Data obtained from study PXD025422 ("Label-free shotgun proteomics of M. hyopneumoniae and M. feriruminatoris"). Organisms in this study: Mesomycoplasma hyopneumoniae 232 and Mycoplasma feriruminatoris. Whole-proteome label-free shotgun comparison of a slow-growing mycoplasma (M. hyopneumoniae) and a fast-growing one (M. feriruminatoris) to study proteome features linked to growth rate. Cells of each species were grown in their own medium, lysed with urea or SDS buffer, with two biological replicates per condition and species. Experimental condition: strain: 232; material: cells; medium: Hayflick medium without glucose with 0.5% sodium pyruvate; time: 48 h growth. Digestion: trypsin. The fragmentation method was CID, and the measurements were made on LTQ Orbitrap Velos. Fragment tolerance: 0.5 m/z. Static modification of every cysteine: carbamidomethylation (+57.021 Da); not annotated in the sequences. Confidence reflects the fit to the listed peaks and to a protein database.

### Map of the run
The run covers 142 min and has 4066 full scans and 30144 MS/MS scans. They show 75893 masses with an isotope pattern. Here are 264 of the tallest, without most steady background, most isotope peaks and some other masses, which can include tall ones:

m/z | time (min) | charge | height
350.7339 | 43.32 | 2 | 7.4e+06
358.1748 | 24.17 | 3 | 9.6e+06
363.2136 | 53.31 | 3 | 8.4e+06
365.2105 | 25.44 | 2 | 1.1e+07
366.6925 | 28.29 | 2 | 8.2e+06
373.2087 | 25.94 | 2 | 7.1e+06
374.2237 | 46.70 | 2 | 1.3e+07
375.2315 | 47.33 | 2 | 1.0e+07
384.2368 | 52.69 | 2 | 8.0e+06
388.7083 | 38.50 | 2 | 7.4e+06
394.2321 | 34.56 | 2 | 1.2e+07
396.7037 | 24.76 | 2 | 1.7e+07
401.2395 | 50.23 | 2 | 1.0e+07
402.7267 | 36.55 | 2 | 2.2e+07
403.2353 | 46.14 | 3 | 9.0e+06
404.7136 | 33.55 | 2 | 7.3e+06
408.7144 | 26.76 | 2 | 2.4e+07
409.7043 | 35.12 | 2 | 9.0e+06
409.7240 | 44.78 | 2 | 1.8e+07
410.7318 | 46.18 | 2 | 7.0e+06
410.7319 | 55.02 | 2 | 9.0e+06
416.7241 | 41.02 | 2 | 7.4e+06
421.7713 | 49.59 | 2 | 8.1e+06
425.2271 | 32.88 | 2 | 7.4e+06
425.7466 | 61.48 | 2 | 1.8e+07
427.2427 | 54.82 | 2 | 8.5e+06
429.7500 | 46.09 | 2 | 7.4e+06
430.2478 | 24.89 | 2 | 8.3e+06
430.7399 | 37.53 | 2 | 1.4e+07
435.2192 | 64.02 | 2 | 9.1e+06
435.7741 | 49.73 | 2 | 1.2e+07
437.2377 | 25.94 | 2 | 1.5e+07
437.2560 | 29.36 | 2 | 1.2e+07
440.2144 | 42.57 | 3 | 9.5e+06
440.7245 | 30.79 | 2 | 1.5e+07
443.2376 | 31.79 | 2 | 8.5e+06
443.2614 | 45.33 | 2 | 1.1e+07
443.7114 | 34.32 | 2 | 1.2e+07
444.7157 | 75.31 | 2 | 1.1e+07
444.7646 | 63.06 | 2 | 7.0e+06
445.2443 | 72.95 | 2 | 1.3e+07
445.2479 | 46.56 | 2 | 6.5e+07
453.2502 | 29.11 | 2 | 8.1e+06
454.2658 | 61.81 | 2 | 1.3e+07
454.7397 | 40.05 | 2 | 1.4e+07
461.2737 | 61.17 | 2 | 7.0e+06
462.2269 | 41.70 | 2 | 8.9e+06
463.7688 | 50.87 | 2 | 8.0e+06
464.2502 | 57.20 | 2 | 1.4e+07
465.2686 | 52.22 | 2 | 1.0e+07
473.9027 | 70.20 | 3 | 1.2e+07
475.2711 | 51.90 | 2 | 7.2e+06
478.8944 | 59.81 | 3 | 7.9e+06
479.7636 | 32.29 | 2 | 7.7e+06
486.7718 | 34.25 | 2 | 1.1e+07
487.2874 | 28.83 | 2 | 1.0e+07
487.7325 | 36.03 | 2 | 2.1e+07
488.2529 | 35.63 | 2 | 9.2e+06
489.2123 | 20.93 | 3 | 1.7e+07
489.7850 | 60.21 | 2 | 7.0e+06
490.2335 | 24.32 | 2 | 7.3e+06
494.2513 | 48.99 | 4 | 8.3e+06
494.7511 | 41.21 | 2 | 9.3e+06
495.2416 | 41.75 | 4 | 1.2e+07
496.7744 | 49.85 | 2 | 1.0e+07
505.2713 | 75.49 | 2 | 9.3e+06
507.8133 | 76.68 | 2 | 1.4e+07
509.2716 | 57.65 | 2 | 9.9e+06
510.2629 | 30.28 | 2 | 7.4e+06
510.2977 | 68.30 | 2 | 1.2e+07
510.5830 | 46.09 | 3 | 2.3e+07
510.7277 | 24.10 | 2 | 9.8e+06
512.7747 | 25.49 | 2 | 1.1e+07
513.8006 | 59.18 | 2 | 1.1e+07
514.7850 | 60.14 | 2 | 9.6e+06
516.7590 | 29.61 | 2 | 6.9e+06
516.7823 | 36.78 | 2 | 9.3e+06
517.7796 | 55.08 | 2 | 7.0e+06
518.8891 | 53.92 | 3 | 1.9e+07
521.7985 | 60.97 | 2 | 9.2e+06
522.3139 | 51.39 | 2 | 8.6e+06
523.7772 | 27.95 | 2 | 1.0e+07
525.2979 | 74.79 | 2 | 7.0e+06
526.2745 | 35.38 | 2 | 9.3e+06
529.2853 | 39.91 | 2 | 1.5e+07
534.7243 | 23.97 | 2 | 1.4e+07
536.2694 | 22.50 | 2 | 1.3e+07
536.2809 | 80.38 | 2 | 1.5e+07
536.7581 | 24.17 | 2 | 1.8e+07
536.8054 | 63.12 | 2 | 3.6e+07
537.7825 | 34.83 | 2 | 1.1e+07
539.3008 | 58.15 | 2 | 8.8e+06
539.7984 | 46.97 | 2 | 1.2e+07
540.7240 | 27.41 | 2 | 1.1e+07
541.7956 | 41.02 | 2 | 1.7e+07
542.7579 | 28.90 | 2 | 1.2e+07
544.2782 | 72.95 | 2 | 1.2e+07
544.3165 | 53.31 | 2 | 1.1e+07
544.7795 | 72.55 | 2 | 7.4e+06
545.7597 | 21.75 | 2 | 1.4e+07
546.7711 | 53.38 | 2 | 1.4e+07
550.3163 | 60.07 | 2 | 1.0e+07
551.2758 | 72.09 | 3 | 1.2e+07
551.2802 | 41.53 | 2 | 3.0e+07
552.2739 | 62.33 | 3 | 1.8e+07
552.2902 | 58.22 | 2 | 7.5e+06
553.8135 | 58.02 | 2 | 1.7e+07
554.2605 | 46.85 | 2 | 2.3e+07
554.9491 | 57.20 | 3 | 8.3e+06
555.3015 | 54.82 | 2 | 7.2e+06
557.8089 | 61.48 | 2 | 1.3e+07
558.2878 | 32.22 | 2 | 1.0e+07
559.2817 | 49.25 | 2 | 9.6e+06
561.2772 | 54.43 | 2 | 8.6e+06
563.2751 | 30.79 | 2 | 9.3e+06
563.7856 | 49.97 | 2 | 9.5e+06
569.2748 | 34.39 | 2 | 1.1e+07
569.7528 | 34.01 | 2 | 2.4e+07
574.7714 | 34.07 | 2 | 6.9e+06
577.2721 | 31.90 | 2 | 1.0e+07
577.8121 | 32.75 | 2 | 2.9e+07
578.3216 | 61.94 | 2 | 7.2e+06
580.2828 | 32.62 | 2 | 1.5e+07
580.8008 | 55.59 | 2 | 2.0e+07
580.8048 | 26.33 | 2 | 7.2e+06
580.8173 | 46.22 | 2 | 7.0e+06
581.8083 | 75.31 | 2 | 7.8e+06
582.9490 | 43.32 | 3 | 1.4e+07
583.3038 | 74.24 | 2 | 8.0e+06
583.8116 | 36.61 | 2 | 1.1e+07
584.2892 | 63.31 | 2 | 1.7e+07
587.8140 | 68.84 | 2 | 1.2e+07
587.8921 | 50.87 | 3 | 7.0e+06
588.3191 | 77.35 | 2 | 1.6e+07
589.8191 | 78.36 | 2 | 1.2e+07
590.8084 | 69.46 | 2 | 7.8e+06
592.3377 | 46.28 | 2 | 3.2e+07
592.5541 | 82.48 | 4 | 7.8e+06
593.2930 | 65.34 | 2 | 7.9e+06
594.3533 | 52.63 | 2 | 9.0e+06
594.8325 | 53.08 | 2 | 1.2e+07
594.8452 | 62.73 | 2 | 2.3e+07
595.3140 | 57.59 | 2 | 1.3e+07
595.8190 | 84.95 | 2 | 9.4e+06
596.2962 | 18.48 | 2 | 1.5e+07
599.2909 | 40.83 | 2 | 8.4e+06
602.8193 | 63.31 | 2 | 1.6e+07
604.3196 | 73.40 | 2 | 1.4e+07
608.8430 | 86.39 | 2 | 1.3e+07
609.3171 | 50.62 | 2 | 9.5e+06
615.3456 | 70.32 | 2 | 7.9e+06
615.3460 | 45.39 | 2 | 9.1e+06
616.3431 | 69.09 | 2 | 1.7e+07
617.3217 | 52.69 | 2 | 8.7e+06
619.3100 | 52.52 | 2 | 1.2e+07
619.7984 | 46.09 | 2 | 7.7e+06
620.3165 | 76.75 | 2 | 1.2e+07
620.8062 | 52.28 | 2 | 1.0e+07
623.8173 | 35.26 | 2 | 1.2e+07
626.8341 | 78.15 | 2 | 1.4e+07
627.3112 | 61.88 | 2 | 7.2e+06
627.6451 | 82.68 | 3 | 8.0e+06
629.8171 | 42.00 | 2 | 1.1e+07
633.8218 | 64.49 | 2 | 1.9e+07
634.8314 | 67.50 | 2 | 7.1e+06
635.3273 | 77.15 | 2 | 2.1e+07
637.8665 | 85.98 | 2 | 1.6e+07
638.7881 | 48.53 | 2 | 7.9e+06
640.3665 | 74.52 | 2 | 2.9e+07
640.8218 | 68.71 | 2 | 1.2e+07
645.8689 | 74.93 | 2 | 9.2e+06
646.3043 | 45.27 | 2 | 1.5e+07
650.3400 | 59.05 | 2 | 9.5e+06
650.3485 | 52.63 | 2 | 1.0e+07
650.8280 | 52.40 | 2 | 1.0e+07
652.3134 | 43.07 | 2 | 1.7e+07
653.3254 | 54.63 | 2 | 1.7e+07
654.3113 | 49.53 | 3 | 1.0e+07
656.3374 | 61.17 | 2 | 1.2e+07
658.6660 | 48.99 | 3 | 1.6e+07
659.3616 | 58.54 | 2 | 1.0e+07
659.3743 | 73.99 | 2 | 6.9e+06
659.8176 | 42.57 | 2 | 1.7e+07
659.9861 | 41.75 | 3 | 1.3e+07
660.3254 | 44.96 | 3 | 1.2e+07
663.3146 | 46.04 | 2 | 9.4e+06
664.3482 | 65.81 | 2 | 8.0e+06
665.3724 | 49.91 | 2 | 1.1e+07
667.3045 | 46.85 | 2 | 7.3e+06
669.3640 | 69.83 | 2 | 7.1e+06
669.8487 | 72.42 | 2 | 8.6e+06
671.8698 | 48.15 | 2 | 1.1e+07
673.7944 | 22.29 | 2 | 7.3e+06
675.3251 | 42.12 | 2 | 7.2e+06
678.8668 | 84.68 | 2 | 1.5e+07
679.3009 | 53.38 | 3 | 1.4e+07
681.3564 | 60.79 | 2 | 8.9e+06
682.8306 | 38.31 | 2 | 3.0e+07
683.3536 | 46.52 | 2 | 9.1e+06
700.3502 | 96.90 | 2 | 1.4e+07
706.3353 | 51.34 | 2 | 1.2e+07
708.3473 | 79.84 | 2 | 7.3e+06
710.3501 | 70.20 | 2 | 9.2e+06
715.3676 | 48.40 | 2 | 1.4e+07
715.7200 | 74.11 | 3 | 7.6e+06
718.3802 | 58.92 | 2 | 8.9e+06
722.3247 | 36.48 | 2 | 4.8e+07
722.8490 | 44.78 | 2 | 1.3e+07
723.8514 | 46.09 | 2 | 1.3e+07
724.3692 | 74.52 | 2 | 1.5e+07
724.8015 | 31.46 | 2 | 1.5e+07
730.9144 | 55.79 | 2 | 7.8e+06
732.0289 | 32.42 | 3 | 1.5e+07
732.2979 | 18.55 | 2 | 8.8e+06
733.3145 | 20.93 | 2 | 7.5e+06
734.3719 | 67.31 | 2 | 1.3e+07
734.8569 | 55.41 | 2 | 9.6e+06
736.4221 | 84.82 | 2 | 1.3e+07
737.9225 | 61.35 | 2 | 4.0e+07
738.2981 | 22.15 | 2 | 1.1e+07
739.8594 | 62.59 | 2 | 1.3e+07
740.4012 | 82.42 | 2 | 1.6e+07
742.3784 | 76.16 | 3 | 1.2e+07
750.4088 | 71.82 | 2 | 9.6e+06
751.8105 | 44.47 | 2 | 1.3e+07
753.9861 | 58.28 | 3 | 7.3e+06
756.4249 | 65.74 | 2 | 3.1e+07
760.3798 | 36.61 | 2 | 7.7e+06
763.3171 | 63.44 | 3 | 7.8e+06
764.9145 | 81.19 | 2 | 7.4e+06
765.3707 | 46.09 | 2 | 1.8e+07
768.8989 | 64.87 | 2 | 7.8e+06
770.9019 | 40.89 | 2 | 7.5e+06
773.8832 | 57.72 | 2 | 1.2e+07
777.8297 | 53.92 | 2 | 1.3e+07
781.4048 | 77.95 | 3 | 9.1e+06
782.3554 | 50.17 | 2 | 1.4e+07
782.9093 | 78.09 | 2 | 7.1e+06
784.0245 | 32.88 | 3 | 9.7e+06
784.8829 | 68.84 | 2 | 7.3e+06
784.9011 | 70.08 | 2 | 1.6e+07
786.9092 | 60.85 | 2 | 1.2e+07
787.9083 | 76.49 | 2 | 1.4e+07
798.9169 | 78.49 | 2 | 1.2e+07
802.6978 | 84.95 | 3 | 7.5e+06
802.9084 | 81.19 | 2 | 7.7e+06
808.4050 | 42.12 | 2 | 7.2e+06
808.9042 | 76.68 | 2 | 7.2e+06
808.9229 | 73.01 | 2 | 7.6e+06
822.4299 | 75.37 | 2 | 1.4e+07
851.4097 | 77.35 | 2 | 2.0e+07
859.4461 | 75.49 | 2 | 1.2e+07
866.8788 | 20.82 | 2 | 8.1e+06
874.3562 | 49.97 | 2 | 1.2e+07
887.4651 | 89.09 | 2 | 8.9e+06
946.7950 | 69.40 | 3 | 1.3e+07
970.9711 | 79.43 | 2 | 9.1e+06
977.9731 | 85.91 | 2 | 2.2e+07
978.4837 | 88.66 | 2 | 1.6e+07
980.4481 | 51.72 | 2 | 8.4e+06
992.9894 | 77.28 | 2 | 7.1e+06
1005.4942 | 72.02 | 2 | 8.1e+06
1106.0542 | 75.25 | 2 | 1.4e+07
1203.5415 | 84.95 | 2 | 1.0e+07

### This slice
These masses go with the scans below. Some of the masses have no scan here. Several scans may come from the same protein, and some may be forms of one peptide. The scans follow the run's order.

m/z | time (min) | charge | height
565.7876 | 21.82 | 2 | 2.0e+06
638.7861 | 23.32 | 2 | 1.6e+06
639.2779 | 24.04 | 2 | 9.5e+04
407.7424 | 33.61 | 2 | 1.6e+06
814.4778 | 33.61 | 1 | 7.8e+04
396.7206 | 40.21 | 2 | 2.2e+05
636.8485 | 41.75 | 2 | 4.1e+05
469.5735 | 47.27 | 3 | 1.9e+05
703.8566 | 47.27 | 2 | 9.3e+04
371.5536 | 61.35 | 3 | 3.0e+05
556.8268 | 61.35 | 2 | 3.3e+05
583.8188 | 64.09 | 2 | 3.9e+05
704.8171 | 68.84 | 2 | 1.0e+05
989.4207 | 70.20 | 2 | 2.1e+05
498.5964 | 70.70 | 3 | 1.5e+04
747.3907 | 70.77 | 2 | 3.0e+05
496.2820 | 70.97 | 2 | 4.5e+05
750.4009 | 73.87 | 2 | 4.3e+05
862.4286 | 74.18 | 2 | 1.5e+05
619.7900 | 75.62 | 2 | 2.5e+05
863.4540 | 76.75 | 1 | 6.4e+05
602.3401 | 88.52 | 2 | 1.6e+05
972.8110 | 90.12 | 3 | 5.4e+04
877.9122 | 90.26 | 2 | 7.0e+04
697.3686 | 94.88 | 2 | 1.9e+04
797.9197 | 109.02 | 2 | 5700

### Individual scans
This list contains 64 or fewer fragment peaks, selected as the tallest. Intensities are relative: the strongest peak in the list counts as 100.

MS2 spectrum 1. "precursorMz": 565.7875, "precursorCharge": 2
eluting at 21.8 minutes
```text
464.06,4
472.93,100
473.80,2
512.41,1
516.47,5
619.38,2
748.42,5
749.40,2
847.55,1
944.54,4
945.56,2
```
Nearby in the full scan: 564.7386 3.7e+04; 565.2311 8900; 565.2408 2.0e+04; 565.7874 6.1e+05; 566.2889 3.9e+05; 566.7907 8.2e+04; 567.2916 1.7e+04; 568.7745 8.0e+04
Top hit: VSPVEENTQK
Reliability: 99%
Peaks accounted for: 472.93 y8²⁺ | 516.47 y9²⁺ | 748.42 y6 | 944.54 y8 | 749.40 y6 M+1 | 619.38 y5 | 945.56 y8 M+1 | 512.41 b5

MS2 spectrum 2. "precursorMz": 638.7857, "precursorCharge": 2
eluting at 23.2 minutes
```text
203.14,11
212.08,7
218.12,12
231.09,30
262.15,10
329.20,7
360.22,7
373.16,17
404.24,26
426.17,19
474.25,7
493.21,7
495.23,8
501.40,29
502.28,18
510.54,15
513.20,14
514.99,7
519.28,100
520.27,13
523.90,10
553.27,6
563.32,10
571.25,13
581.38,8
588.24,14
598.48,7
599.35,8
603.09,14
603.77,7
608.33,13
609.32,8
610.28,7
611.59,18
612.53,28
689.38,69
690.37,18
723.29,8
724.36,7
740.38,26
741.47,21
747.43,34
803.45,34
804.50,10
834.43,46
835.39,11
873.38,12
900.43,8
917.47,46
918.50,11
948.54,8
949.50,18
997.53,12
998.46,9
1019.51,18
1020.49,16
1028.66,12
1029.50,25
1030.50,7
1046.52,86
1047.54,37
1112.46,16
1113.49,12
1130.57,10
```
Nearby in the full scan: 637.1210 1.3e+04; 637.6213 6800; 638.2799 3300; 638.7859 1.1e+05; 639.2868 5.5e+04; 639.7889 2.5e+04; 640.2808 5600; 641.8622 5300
Top hit: TEENNGLDGEAK
Reliability: 99%
Peaks accounted for: 519.28 y5 | 1046.52 y10 | 689.38 y7 | 917.47 y9 | 1047.54 y10 M+1 | 803.45 y8 | 231.09 b2 | 404.24 y4 | 740.38 b7-H2O | 1029.50 y10-NH3 | 690.37 y7 M+1 | 1112.46 b11-H2O | 588.24 b5 | 520.27 y5 M+1 | 571.25 b5-NH3 | 218.12 y2 | 873.38 b8 | 918.50 y9 M+1 | 203.14 a2 | 523.90 y10²⁺ | 1130.57 b11 | 804.50 y8 M+1 | 900.43 y9-NH3 | 514.99 y10-H2O²⁺ | 474.25 b4 | 1030.50 y10-NH3 M+1 | 360.22 b3 | 329.20 y3-H2O

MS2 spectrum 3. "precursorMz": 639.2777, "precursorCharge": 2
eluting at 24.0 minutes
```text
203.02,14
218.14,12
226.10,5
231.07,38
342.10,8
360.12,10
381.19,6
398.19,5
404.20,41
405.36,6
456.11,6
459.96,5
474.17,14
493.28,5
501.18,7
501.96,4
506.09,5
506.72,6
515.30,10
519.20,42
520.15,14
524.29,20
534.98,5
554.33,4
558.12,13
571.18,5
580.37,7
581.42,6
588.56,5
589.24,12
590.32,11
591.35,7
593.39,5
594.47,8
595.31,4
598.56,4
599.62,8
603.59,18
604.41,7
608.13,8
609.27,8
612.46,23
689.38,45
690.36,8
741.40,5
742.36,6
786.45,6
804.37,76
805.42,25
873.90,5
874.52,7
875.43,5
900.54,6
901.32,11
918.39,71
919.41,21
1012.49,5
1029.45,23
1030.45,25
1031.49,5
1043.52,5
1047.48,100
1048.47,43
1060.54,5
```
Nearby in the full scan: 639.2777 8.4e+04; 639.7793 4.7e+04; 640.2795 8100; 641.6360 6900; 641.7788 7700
Relative to scan 2, the neutral mass is about 0.98 Da heavier. Recurring here: that scan's b2, b3, b4, y2, y4, y5, y7 and y10²⁺.
Top hit: TEENN[Deamidated]GLDGEAK
Reliability: 99%
Peaks accounted for: 1047.48 y10 | 804.37 y8 | 918.39 y9 | 689.38 y7 | 1048.47 y10 M+1 | 519.20 y5 | 404.20 y4 | 231.07 b2 | 1030.45 y10-NH3 | 805.42 y8 M+1 | 1029.45 y10-H2O | 919.41 y9 M+1 | 524.29 y10²⁺ | 203.02 a2 | 474.17 b4 | 520.15 y5 M+1 | 218.14 y2 | 589.24 b5 | 901.32 y9-NH3 | 515.30 y10-H2O²⁺ | 360.12 b3 | 690.36 y7 M+1 | 342.10 b3-H2O | 501.18 y5-H2O | 742.36 b7-NH3 | 786.45 y8-H2O | 456.11 b4-H2O | 405.36 y4 M+1 | 1031.49 y10-NH3 M+1 | 571.18 b5-H2O | 1060.54 b10 | 741.40 b7-H2O

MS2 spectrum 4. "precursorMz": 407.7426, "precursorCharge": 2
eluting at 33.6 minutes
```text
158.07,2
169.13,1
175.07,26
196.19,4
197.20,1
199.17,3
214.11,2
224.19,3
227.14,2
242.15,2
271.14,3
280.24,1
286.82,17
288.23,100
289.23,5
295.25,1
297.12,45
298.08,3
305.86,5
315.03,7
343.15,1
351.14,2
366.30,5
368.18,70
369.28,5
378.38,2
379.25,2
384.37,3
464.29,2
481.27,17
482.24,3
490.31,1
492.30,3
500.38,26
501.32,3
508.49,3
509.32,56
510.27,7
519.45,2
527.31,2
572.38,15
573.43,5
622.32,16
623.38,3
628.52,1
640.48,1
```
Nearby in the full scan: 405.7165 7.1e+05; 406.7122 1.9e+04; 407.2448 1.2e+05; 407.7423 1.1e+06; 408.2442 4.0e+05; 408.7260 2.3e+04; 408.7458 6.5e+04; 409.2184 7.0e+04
Top hit: EGQVIIR
Reliability: 98%
Peaks accounted for: 288.23 y2 | 509.32 b5-H2O | 297.12 b3-H2O | 175.07 y1 | 500.38 y4 | 622.32 b6-H2O | 315.03 b3 | 271.14 y2-NH3 | 384.37 y3-NH3 | 501.32 y4 M+1 | 527.31 b5

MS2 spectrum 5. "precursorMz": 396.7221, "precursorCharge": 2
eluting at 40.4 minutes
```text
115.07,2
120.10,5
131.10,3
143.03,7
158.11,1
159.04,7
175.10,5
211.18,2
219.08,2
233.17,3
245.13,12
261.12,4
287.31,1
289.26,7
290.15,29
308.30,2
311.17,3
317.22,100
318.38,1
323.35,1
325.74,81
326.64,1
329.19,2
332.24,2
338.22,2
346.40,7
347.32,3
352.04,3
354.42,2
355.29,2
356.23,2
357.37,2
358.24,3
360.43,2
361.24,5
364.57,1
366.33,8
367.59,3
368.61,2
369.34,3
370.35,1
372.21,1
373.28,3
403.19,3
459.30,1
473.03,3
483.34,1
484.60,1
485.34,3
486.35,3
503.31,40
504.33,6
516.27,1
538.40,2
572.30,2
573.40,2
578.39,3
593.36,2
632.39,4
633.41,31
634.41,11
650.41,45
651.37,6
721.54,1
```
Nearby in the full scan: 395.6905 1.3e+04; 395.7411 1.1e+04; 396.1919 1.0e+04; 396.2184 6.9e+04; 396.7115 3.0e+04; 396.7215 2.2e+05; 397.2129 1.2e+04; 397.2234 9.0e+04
Top hit: AAFLTNR
Reliability: 99%
Peaks accounted for: 325.74 y5²⁺ | 650.41 y5 | 503.31 y4 | 290.15 b3 | 143.03 b2 | 289.26 y2 | 504.33 b5 | 651.37 y5 M+1 | 361.24 y6²⁺ | 120.10 imm(F) | 175.10 y1 | 632.39 y5-H2O | 373.28 y3-NH3 | 485.34 y4-H2O | 403.19 b4

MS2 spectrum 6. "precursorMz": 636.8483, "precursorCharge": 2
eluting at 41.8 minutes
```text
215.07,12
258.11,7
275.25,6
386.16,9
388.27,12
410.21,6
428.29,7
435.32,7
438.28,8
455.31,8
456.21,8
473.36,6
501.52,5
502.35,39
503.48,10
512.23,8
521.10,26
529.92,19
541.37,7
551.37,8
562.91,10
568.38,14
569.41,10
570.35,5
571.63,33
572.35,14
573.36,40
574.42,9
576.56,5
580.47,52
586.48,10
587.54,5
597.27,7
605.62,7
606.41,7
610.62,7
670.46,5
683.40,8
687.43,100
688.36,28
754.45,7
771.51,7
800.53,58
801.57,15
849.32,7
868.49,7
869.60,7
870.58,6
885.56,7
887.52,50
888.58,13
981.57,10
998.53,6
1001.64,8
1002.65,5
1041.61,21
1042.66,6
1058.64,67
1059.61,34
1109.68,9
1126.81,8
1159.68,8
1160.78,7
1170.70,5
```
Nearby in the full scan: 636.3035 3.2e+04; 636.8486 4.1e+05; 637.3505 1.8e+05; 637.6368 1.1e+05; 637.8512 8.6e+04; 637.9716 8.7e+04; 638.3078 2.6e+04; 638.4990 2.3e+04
Top hit: ITGNSLNANLQK
Reliability: 99%
Peaks accounted for: 687.43 y6 | 1058.64 y10 | 800.53 y7 | 580.47 y11²⁺ | 887.52 y8 | 573.36 y5 | 502.35 y4 | 1059.61 y10 M+1 | 688.36 y6 M+1 | 1041.61 y10-NH3 | 529.92 y10²⁺ | 801.57 y7 M+1 | 568.38 b6-H2O | 888.58 y8 M+1 | 215.07 b2 | 388.27 y3 | 981.57 b10-NH3 | 586.48 b6 | 503.48 y4 M+1 | 574.42 y5 M+1 | 386.16 b4 | 1109.68 b11-NH3 | 683.40 b7-NH3 | 455.31 b5-H2O | 1001.64 y9 | 1159.68 y11 | 771.51 b8 | 885.56 b9 | 258.11 y2-NH3 | 754.45 b8-NH3 | 1160.78 y11 M+1 | 869.60 y8-H2O | 868.49 b9-NH3 | 473.36 b5 | 1042.66 y10-NH3 M+1 | 275.25 y2 | 998.53 b10 | 501.52 y9²⁺ | 670.46 y6-NH3 | 1002.65 y9 M+1

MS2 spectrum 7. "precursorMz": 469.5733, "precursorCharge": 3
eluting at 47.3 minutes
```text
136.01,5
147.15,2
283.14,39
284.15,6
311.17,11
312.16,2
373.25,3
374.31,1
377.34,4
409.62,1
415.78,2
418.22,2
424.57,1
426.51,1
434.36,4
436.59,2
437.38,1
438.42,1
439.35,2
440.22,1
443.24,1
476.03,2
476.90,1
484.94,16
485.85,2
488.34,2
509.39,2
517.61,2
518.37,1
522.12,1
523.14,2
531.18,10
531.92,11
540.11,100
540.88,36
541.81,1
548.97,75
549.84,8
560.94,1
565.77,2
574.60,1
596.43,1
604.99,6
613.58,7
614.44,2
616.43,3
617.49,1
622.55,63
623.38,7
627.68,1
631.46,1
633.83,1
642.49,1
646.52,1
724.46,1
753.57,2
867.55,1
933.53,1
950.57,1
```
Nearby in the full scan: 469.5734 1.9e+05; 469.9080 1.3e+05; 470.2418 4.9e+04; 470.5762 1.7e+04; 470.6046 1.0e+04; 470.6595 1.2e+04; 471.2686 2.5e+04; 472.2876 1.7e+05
Top hit: YFQTNHQDLIK
Reliability: 99%
Peaks accounted for: 540.11 b4 or y9-H2O²⁺ | 548.97 y9²⁺ | 622.55 y10²⁺ | 283.14 a2 | 484.94 y8²⁺ | 311.17 b2 | 613.58 y10-H2O²⁺ | 434.36 y7²⁺ | 377.34 y6²⁺ | 373.25 y3 | 616.43 y5 | 476.03 y8-H2O²⁺ | 617.49 y5 M+1

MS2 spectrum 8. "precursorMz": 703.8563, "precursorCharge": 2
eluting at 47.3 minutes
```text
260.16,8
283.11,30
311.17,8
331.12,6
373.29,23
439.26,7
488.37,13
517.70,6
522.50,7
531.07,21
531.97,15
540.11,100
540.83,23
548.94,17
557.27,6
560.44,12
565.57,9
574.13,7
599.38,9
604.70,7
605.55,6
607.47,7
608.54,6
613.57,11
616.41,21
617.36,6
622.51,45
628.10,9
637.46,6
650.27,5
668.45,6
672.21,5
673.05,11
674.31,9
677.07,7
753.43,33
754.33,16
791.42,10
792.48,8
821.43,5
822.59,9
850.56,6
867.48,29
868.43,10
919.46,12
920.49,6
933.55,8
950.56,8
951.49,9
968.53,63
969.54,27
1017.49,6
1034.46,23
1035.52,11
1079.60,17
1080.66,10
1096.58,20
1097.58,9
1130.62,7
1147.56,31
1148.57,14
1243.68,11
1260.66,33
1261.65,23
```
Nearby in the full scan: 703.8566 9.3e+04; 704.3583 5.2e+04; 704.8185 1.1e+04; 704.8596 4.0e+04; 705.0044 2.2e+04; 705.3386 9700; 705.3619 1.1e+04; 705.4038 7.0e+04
Same neutral mass as scan 7, at another charge and at about the same time. Recurring here: that scan's b2, y3, y5, y9²⁺ and y10²⁺.
Top hit: YFQTNHQDLIK
Reliability: 99%
Peaks accounted for: 540.11 b4 or y9-H2O²⁺ | 968.53 y8 | 622.51 y10²⁺ | 753.43 y6 | 1260.66 b10 | 1147.56 b9 | 283.11 a2 | 867.48 y7 | 969.54 y8 M+1 | 1261.65 b10 M+1 | 1034.46 b8 | 373.29 y3 | 616.41 y5 | 1096.58 y9 | 548.94 y9²⁺ | 1079.60 y9-NH3 | 754.33 y6 M+1 | 1148.57 b9 M+1 | 488.37 y4 | 919.46 b7 | 1035.52 b8 M+1 | 1243.68 y10 | 791.42 b6 | 868.43 y7 M+1 | 1080.66 y9-NH3 M+1 | 951.49 y8-NH3 | 599.38 y5-NH3 | 1097.58 y9 M+1 | 260.16 y2 | 950.56 y8-H2O | 311.17 b2 | 1130.62 b9-NH3 | 439.26 b3 | 920.49 b7 M+1 | 617.36 y5 M+1 | 1017.49 b8-NH3 | 850.56 y7-NH3 | 517.70 b8²⁺

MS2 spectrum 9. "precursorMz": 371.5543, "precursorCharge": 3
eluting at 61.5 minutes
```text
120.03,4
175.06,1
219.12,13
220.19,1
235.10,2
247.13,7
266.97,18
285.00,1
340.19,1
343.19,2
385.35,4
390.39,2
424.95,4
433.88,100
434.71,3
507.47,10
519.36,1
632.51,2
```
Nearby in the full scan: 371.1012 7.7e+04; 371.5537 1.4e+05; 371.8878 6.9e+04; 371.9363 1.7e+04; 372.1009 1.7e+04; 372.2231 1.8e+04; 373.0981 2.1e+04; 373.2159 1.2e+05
Top hit: VFPHLALTSK
Reliability: 99%
Peaks accounted for: 433.88 y8²⁺ | 219.12 a2 | 507.47 y9²⁺ | 247.13 b2 | 385.35 y7²⁺ | 424.95 y8-H2O²⁺ | 120.03 imm(F) | 632.51 y6 | 519.36 y5

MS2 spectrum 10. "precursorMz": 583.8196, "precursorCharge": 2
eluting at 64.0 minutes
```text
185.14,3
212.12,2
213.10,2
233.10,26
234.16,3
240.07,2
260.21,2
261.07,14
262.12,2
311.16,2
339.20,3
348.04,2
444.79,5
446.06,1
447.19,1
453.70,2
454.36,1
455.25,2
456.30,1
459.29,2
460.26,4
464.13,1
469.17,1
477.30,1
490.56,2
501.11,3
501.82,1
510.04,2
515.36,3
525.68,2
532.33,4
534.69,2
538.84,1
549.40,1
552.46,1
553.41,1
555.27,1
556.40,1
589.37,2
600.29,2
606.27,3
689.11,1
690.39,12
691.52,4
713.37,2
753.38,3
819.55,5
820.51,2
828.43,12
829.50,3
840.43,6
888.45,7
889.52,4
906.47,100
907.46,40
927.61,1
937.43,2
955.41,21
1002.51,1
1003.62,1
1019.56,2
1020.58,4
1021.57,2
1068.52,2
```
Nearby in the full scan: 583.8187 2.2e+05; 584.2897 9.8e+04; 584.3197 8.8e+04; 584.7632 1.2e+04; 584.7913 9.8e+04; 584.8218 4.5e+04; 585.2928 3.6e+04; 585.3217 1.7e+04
Top hit: FISETESLIK
Reliability: 99%
Peaks accounted for: 906.47 y8 | 233.10 a2 | 261.07 b2 | 690.39 y6 | 888.45 y8-H2O | 819.55 y7 | 460.26 y4 | 1020.58 b9 | 691.52 y6 M+1 | 820.51 y7 M+1 | 1021.57 b9 M+1

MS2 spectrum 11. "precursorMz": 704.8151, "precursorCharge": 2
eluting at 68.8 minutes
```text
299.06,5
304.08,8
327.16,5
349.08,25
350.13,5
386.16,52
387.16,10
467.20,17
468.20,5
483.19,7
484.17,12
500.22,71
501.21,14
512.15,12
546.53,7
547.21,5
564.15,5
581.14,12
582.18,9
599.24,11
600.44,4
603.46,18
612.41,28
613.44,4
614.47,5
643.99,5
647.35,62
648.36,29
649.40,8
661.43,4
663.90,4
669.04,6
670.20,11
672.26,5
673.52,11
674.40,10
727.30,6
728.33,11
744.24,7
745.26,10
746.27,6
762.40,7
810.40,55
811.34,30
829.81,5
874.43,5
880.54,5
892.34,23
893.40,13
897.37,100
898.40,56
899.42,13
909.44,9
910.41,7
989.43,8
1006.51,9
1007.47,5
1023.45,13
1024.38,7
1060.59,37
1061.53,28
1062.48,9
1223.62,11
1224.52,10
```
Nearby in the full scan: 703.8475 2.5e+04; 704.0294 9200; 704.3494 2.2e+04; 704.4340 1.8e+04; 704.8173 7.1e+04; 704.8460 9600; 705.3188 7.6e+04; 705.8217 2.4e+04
Top hit: ANYYSYFNPNR
Reliability: 99%
Peaks accounted for: 897.37 y7 | 500.22 y4 | 647.35 y5 | 898.40 y7 M+1 | 810.40 y6 | 386.16 y3 | 1060.59 y8 | 811.34 y6 M+1 | 648.36 y5 M+1 | 612.41 y9²⁺ | 1061.53 y8 M+1 | 349.08 b3 | 892.34 b7-NH3 | 501.21 y4 M+1 | 893.40 b7-NH3 M+1 | 1023.45 b8 | 581.14 b5-H2O | 484.17 a4 | 512.15 b4 | 599.24 b5 | 1223.62 y9 | 1224.52 y9 M+1 | 387.16 y3 M+1 | 745.26 b6-NH3 | 909.44 b7 | 744.24 b6-H2O | 483.19 y4-NH3 | 1024.38 b8 M+1 | 762.40 b6 | 746.27 b6-NH3 M+1 | 350.13 b3 M+1

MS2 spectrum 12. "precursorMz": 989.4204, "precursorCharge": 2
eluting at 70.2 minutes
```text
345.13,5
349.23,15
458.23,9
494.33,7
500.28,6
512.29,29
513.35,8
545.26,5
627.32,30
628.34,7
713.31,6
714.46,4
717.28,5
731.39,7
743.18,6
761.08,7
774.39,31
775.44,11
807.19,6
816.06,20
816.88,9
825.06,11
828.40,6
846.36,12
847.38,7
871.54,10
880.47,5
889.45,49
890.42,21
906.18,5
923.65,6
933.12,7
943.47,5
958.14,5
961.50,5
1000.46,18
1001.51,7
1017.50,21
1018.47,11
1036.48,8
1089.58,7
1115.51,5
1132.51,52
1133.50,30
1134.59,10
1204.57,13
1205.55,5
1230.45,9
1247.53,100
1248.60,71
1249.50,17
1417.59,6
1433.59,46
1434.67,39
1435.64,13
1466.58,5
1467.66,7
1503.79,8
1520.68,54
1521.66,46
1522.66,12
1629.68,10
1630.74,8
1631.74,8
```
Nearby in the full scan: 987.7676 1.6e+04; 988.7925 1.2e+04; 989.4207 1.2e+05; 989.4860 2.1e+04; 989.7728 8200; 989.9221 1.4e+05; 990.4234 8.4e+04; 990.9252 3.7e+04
Top hit: ISEQSWDDQDFDYTTK
Reliability: 99%
Peaks accounted for: 1247.53 y10 | 1248.60 y10 M+1 | 1520.68 y12 | 1132.51 y9 | 889.45 y7 | 1433.59 y11 | 1521.66 y12 M+1 | 1434.67 y11 M+1 | 774.39 y6 | 1133.50 y9 M+1 | 627.32 y5 | 512.29 y4 | 890.42 y7 M+1 | 1017.50 y8 | 816.06 y13-H2O²⁺ | 1000.46 y8-NH3 | 349.23 y3 | 1204.57 b10 | 846.36 b7 | 825.06 y13²⁺ | 775.44 y6 M+1 | 1018.47 y8 M+1 | 1629.68 b13 | 1230.45 y10-NH3 | 458.23 b4 | 513.35 y4 M+1 | 628.34 y5 M+1 | 847.38 b7 M+1 | 1089.58 b9 | 761.08 y12²⁺ | 933.12 y15²⁺ | 494.33 y4-H2O | 731.39 b6 | 1001.51 y8-NH3 M+1 | 713.31 b6-H2O | 828.40 b7-H2O | 500.28 y8-H2O²⁺ | 1466.58 b12 | 943.47 b8-H2O | 1205.55 b10 M+1 | 961.50 b8 | 1115.51 y9-NH3 | 545.26 b5 | 717.28 y11²⁺ | 880.47 y14-H2O²⁺

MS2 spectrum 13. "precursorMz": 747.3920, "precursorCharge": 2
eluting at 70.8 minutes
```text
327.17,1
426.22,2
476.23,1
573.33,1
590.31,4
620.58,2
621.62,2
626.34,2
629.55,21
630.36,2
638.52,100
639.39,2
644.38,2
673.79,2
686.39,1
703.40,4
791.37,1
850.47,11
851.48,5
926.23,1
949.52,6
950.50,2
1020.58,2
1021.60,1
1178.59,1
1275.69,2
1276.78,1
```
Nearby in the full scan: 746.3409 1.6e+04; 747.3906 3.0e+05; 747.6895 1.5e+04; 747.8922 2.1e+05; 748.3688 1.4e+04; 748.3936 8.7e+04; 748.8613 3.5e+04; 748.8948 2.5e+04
Top hit: FAPGTAVFLNANSGK
Reliability: 99%
Peaks accounted for: 638.52 y13²⁺ | 629.55 y13-H2O²⁺ | 850.47 y8 | 949.52 y9 | 851.48 y8 M+1 | 703.40 y7 | 590.31 y6 | 1020.58 y10 | 950.50 y9 M+1 | 626.34 b7-H2O | 644.38 b7 | 476.23 y5 | 1021.60 y10 M+1

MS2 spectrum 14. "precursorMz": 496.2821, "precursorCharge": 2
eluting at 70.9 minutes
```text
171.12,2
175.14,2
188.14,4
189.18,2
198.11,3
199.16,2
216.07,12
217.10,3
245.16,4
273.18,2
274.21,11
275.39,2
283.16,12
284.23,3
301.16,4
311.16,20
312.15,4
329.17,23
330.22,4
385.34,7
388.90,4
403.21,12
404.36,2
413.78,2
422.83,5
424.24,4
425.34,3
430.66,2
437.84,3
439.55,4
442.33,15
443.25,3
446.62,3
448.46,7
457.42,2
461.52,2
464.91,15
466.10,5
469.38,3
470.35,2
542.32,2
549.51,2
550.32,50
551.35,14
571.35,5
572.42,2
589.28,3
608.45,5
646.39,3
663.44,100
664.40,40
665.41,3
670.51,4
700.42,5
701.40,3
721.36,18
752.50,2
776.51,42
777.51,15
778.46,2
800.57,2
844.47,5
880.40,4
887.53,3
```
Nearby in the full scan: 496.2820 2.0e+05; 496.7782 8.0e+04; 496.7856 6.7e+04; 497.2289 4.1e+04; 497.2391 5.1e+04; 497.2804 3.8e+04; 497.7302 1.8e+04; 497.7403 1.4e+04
Top hit: NTILFEVR
Reliability: 99%
Peaks accounted for: 663.44 y5 | 550.32 y4 | 776.51 y6 | 664.40 y5 M+1 | 329.17 b3 | 311.16 b3-H2O | 777.51 y6 M+1 | 442.33 b4 | 551.35 y4 M+1 | 216.07 b2 | 403.21 y3 | 274.21 y2 | 385.34 y3-H2O | 571.35 b5-H2O | 700.42 b6-H2O | 188.14 a2 | 301.16 a3 | 424.24 b4-H2O | 646.39 y5-NH3 | 443.25 b4 M+1 | 198.11 b2-H2O | 589.28 b5 | 175.14 y1 | 404.36 y3 M+1

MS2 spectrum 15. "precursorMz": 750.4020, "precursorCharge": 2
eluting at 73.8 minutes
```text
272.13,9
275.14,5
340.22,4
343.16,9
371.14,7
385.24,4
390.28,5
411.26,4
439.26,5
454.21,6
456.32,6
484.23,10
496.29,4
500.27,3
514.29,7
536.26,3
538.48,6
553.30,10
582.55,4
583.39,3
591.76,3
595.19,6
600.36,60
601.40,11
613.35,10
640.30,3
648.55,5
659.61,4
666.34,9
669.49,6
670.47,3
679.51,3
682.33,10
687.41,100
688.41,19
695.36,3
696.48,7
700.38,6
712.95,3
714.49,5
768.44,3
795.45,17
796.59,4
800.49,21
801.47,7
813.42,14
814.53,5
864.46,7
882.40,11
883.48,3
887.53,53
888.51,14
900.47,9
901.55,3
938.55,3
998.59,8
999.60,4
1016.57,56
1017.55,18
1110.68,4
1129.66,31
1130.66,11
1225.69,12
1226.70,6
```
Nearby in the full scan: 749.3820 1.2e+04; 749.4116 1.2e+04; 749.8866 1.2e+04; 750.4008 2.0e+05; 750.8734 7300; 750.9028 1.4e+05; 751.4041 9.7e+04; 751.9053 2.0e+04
Top hit: VGDVIESISPLDQK
Reliability: 99%
Peaks accounted for: 687.41 y6 | 600.36 y5 | 1016.57 y9 | 887.53 y8 | 1129.66 y10 | 800.49 y7 | 688.41 y6 M+1 | 1017.55 y9 M+1 | 795.45 b8-H2O | 888.51 y8 M+1 | 813.42 b8 | 1225.69 b12 | 1130.66 y10 M+1 | 882.40 b9-H2O | 601.40 y5 M+1 | 682.33 b7-H2O | 484.23 b5 | 613.35 b6 | 272.13 b3 | 343.16 a4 | 900.47 b9 | 998.59 y9-H2O | 371.14 b4 | 801.47 y7 M+1 | 700.38 b7 | 456.32 a5 | 1226.70 b12 M+1 | 669.49 y6-H2O | 275.14 y2 | 814.53 b8 M+1 | 390.28 y3 | 1110.68 b11 | 796.59 b8-H2O M+1 | 883.48 b9-H2O M+1 | 901.55 b9 M+1

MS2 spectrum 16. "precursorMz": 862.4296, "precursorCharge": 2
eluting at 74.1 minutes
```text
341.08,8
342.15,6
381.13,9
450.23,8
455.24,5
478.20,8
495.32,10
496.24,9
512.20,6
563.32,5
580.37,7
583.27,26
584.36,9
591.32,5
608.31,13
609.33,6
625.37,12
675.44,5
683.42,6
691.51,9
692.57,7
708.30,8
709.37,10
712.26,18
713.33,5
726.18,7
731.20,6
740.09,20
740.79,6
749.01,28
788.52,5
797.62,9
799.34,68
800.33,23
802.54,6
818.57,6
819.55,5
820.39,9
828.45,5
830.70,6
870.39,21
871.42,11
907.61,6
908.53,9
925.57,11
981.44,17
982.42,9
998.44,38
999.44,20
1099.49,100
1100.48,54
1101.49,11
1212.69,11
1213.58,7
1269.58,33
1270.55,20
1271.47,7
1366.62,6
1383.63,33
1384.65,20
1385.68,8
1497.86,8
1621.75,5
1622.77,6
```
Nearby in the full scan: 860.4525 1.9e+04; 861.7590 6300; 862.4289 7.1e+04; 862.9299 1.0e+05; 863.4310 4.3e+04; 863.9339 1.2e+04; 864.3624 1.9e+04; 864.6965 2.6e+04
Top hit: ININGLTQASESDFSK
Reliability: 99%
Peaks accounted for: 1099.49 y10 | 799.34 y7 | 1100.48 y10 M+1 | 998.44 y9 | 1383.63 y13 | 1269.58 y12 | 749.01 y14²⁺ | 583.27 y5 | 800.33 y7 M+1 | 870.39 y8 | 1270.55 y12 M+1 | 999.44 y9 M+1 | 1384.65 y13 M+1 | 740.09 y14-H2O²⁺ | 712.26 y6 | 981.44 y9-NH3 | 608.31 b6-NH3 | 625.37 b6 | 925.57 b9 | 1212.69 y11 | 871.42 y8 M+1 | 495.32 b5-NH3 | 709.37 b7-NH3 | 584.36 y5 M+1 | 381.13 y3 | 908.53 b9-NH3 | 982.42 y9-NH3 M+1 | 496.24 y4 | 341.08 b3 | 478.20 y4-H2O | 708.30 b7-H2O | 1213.58 y11 M+1 | 512.20 b5 | 1366.62 y13-NH3 | 907.61 b9-H2O | 609.33 b6-NH3 M+1 | 683.42 y13-H2O²⁺ | 713.33 y6 M+1 | 455.24 b4

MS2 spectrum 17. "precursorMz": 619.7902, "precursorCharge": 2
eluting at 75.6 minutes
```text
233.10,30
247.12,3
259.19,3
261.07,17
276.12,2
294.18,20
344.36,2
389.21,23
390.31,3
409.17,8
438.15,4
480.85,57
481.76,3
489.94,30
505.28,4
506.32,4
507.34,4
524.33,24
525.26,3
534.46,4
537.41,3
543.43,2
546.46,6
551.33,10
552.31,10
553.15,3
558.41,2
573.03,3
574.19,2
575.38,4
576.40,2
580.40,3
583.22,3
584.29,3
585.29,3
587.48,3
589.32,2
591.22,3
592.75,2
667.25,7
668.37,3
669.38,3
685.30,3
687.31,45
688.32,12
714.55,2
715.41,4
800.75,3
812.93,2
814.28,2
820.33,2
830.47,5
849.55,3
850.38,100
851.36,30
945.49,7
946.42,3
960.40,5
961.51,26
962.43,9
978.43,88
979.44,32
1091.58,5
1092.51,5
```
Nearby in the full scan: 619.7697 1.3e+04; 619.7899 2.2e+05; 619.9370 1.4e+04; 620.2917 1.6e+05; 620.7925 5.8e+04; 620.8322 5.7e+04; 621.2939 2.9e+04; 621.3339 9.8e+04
Top hit: FLQYYDDFK
Reliability: 99%
Peaks accounted for: 850.38 y6 | 978.43 y7 | 480.85 y7-H2O²⁺ | 687.31 y5 | 979.44 y7 M+1 | 233.10 a2 | 489.94 y7²⁺ | 851.36 y6 M+1 | 961.51 y7-NH3 | 524.33 y4 | 389.21 b3 | 294.18 y2 | 261.07 b2 | 688.32 y5 M+1 | 552.31 b4 | 962.43 y7-NH3 M+1 | 409.17 y3 | 945.49 b7 | 960.40 y7-H2O | 1091.58 y8 | 830.47 b6 | 1092.51 b8 | 715.41 b5 | 506.32 y4-H2O | 946.42 b7 M+1 | 390.31 b3 M+1 | 525.26 y4 M+1 | 553.15 b4 M+1 | 276.12 y2-H2O

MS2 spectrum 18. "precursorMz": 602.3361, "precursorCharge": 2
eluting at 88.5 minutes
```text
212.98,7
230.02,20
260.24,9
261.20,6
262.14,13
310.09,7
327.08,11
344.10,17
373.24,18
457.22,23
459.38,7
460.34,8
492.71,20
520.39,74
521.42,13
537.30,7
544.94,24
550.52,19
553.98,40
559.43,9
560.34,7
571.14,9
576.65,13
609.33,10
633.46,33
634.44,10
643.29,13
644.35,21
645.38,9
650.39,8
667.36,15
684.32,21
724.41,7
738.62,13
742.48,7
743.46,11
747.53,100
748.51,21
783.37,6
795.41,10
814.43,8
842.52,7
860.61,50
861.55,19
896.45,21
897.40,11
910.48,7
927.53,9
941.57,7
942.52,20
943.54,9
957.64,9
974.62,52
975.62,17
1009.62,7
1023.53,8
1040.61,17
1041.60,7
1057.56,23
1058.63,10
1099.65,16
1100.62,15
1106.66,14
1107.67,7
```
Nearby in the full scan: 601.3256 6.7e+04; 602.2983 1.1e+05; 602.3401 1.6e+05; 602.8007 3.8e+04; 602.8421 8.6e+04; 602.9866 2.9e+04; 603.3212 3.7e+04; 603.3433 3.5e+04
Top hit: NDNLNIFLIK
Reliability: 90%
Peaks accounted for: 747.53 y6 | 520.39 y4 | 974.62 y8 | 860.61 y7 | 633.46 y5 | 1057.56 b9 | 457.22 b4 | 684.32 b6 | 748.51 y6 M+1 | 230.02 b2 | 861.55 y7 M+1 | 373.24 y3 | 1040.61 b9-NH3 | 975.62 y8 M+1 | 344.10 b3 | 667.36 b6-NH3 | 521.42 y4 M+1 | 327.08 b3-NH3 | 1058.63 b9 M+1 | 634.44 y5 M+1 | 571.14 b5 | 260.24 y2 | 927.53 b8-NH3 | 957.64 y8-NH3 | 814.43 b7-NH3 | 842.52 y7-H2O | 212.98 b2-NH3 | 1041.60 b9-NH3 M+1

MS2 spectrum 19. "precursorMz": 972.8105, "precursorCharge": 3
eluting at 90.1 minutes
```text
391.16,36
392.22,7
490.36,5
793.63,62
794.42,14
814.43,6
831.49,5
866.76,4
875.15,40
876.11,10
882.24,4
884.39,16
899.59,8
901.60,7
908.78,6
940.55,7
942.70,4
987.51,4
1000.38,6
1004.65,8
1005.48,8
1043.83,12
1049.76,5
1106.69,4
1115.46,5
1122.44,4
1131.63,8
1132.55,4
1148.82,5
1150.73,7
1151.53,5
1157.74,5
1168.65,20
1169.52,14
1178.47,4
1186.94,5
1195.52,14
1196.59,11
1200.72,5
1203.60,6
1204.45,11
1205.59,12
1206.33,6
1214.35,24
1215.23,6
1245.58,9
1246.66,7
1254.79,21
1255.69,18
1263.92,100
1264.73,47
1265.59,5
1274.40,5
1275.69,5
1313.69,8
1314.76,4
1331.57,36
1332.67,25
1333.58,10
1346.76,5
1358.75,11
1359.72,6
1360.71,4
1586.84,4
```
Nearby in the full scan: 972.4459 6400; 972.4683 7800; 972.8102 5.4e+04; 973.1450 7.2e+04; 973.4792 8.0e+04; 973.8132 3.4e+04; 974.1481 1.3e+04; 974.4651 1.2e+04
Top hit: QQLFSQVSSYYPNENQQNSALVPFK
Reliability: 99%
Peaks accounted for: 1263.92 b22²⁺ | 793.63 y14²⁺ | 875.15 y15²⁺ | 1331.57 b11 | 391.16 y3 | 1332.67 b11 M+1 | 1214.35 b21²⁺ | 1254.79 b22-H2O²⁺ | 1168.65 b10 | 884.39 b15-H2O²⁺ | 1169.52 b10 M+1 | 1043.83 y18²⁺ | 1245.58 y11 | 1131.63 y10 | 1005.48 b9 | 1246.66 y11 M+1 | 392.22 y3 M+1 | 1000.38 y17²⁺ | 814.43 b7-NH3 | 831.49 b7 | 490.36 y4 | 1200.72 y21²⁺ | 987.51 b9-H2O | 1132.55 y10 M+1

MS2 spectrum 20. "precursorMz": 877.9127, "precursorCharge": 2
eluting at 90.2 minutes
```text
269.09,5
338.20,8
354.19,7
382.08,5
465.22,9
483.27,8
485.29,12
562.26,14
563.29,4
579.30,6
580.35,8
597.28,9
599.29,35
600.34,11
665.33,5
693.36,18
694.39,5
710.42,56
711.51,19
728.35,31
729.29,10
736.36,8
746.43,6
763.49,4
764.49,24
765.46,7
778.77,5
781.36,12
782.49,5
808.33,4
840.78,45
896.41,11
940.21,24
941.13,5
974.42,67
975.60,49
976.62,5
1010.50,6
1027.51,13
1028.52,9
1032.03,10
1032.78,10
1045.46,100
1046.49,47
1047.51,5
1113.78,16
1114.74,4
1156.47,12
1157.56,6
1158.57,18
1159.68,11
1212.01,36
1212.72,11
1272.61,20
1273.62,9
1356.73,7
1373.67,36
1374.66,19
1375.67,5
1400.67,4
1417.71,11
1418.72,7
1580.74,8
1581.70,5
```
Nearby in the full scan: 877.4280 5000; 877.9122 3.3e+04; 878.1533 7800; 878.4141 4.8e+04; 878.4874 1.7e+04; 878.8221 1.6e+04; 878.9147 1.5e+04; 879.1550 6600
Top hit: unassigned

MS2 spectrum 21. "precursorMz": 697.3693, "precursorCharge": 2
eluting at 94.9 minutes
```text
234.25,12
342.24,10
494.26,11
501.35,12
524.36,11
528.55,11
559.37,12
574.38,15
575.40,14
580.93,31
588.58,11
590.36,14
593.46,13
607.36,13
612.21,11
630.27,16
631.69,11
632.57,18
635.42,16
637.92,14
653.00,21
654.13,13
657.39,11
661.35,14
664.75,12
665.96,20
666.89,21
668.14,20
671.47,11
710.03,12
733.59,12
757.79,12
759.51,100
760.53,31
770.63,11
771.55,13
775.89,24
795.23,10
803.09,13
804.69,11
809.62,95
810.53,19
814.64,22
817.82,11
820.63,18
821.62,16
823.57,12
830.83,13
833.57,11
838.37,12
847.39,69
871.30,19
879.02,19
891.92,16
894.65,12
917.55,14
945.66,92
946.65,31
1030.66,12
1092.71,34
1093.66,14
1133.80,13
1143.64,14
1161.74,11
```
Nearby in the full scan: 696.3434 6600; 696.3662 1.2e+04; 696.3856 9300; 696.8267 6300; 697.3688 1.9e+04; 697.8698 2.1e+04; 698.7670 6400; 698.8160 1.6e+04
Top hit: IGMFWANNLISK
Reliability: 99%
Peaks accounted for: 759.51 y7 | 945.66 y8 | 1092.71 y9 | 760.53 y7 M+1 | 946.65 y8 M+1 | 820.63 b7 | 635.42 b5 | 574.38 y5 | 1143.64 b10-NH3 | 917.55 b8-NH3 | 1093.66 y9 M+1 | 607.36 a5 | 1030.66 b9-NH3 | 234.25 y2 | 671.47 y6-NH3

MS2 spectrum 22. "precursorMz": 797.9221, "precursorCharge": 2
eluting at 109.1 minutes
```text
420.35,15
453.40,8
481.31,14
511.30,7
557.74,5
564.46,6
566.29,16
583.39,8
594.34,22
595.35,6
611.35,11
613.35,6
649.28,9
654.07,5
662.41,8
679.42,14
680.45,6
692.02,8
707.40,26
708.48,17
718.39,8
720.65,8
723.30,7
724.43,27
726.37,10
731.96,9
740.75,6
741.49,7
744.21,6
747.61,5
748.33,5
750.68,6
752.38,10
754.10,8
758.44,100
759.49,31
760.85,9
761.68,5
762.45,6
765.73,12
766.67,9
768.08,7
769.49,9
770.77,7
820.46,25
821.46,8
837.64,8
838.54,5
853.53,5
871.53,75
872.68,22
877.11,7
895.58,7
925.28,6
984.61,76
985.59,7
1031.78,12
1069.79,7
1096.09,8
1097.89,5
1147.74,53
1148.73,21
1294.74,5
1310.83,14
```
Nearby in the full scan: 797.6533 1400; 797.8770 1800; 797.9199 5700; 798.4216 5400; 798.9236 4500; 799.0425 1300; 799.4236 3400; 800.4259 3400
Top hit: LGNYYILPYFGFK
Reliability: 99%
Peaks accounted for: 758.44 y6 | 984.61 y8 | 871.53 y7 | 1147.74 y9 | 759.49 y6 M+1 | 724.43 b6 | 707.40 b6-NH3 | 820.46 b7-NH3 | 594.34 b5-NH3 | 872.68 y7 M+1 | 1148.73 y9 M+1 | 420.35 a4 | 1310.83 y10 | 481.31 y4-NH3 | 611.35 b5 | 821.46 b7-NH3 M+1 | 583.39 a5 | 837.64 b7 | 985.59 y8 M+1 | 595.35 b5-NH3 M+1 | 853.53 y7-H2O | 838.54 b7 M+1

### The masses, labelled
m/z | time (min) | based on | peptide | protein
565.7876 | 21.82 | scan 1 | VSPVEENTQK | mhp366
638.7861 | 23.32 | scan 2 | TEENNGLDGEAK | mhp395
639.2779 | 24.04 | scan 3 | TEENN[Deamidated]GLDGEAK | mhp395
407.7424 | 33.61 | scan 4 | EGQVIIR | rplP
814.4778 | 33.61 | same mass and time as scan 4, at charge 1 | EGQVIIR | rplP
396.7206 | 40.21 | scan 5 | AAFLTNR | mhp366
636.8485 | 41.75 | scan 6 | ITGNSLNANLQK | mhp366
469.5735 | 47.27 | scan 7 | YFQTNHQDLIK | mhp366
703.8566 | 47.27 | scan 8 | YFQTNHQDLIK | mhp366
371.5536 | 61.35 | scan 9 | VFPHLALTSK | rplP
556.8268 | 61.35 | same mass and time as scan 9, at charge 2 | VFPHLALTSK | rplP
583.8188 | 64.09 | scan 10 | FISETESLIK | mhp366
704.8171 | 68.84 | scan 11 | ANYYSYFNPNR | mhp366
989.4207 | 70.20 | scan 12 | ISEQSWDDQDFDYTTK | mhp366
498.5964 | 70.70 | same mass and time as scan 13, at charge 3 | FAPGTAVFLNANSGK | mhp366
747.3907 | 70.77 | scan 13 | FAPGTAVFLNANSGK | mhp366
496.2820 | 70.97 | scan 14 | NTILFEVR | rplP
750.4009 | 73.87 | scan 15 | VGDVIESISPLDQK | mhp395
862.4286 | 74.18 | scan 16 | ININGLTQASESDFSK | mhp366
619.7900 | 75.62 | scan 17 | FLQYYDDFK | mhp366
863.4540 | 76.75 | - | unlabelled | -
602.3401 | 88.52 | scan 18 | NDNLNIFLIK | mhp366
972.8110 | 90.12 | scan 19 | QQLFSQVSSYYPNENQQNSALVPFK | mhp395
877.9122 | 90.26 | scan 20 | unlabelled | -
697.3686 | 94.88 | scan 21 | IGMFWANNLISK | mhp366
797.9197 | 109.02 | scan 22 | LGNYYILPYFGFK | mhp366

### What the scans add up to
- Scans 1, 5, 6, 7, 8, 10, 11, 12, 13, 16, 17, 18, 21 and 22: 13 peptides of Uncharacterized protein (mhp366, Q600T8, Mesomycoplasma hyopneumoniae). These scans cover residues 60-69, 128-143, 180-189, 203-226, 245-266, 286-306, 378-398 and 433-460 of its 555 residues.
- Scans 2, 3, 15 and 19: 3 peptides of ABC transporter domain-containing protein (mhp395, Q600Q9, Mesomycoplasma hyopneumoniae). These scans cover residues 474-498, 542-555 and 596-607 of its 766 residues.
- Scans 4, 9 and 14: 3 peptides of Large ribosomal subunit protein uL16 (rplP, Q601K7, Mesomycoplasma hyopneumoniae). These scans cover residues 62-78 and 101-108 of its 136 residues.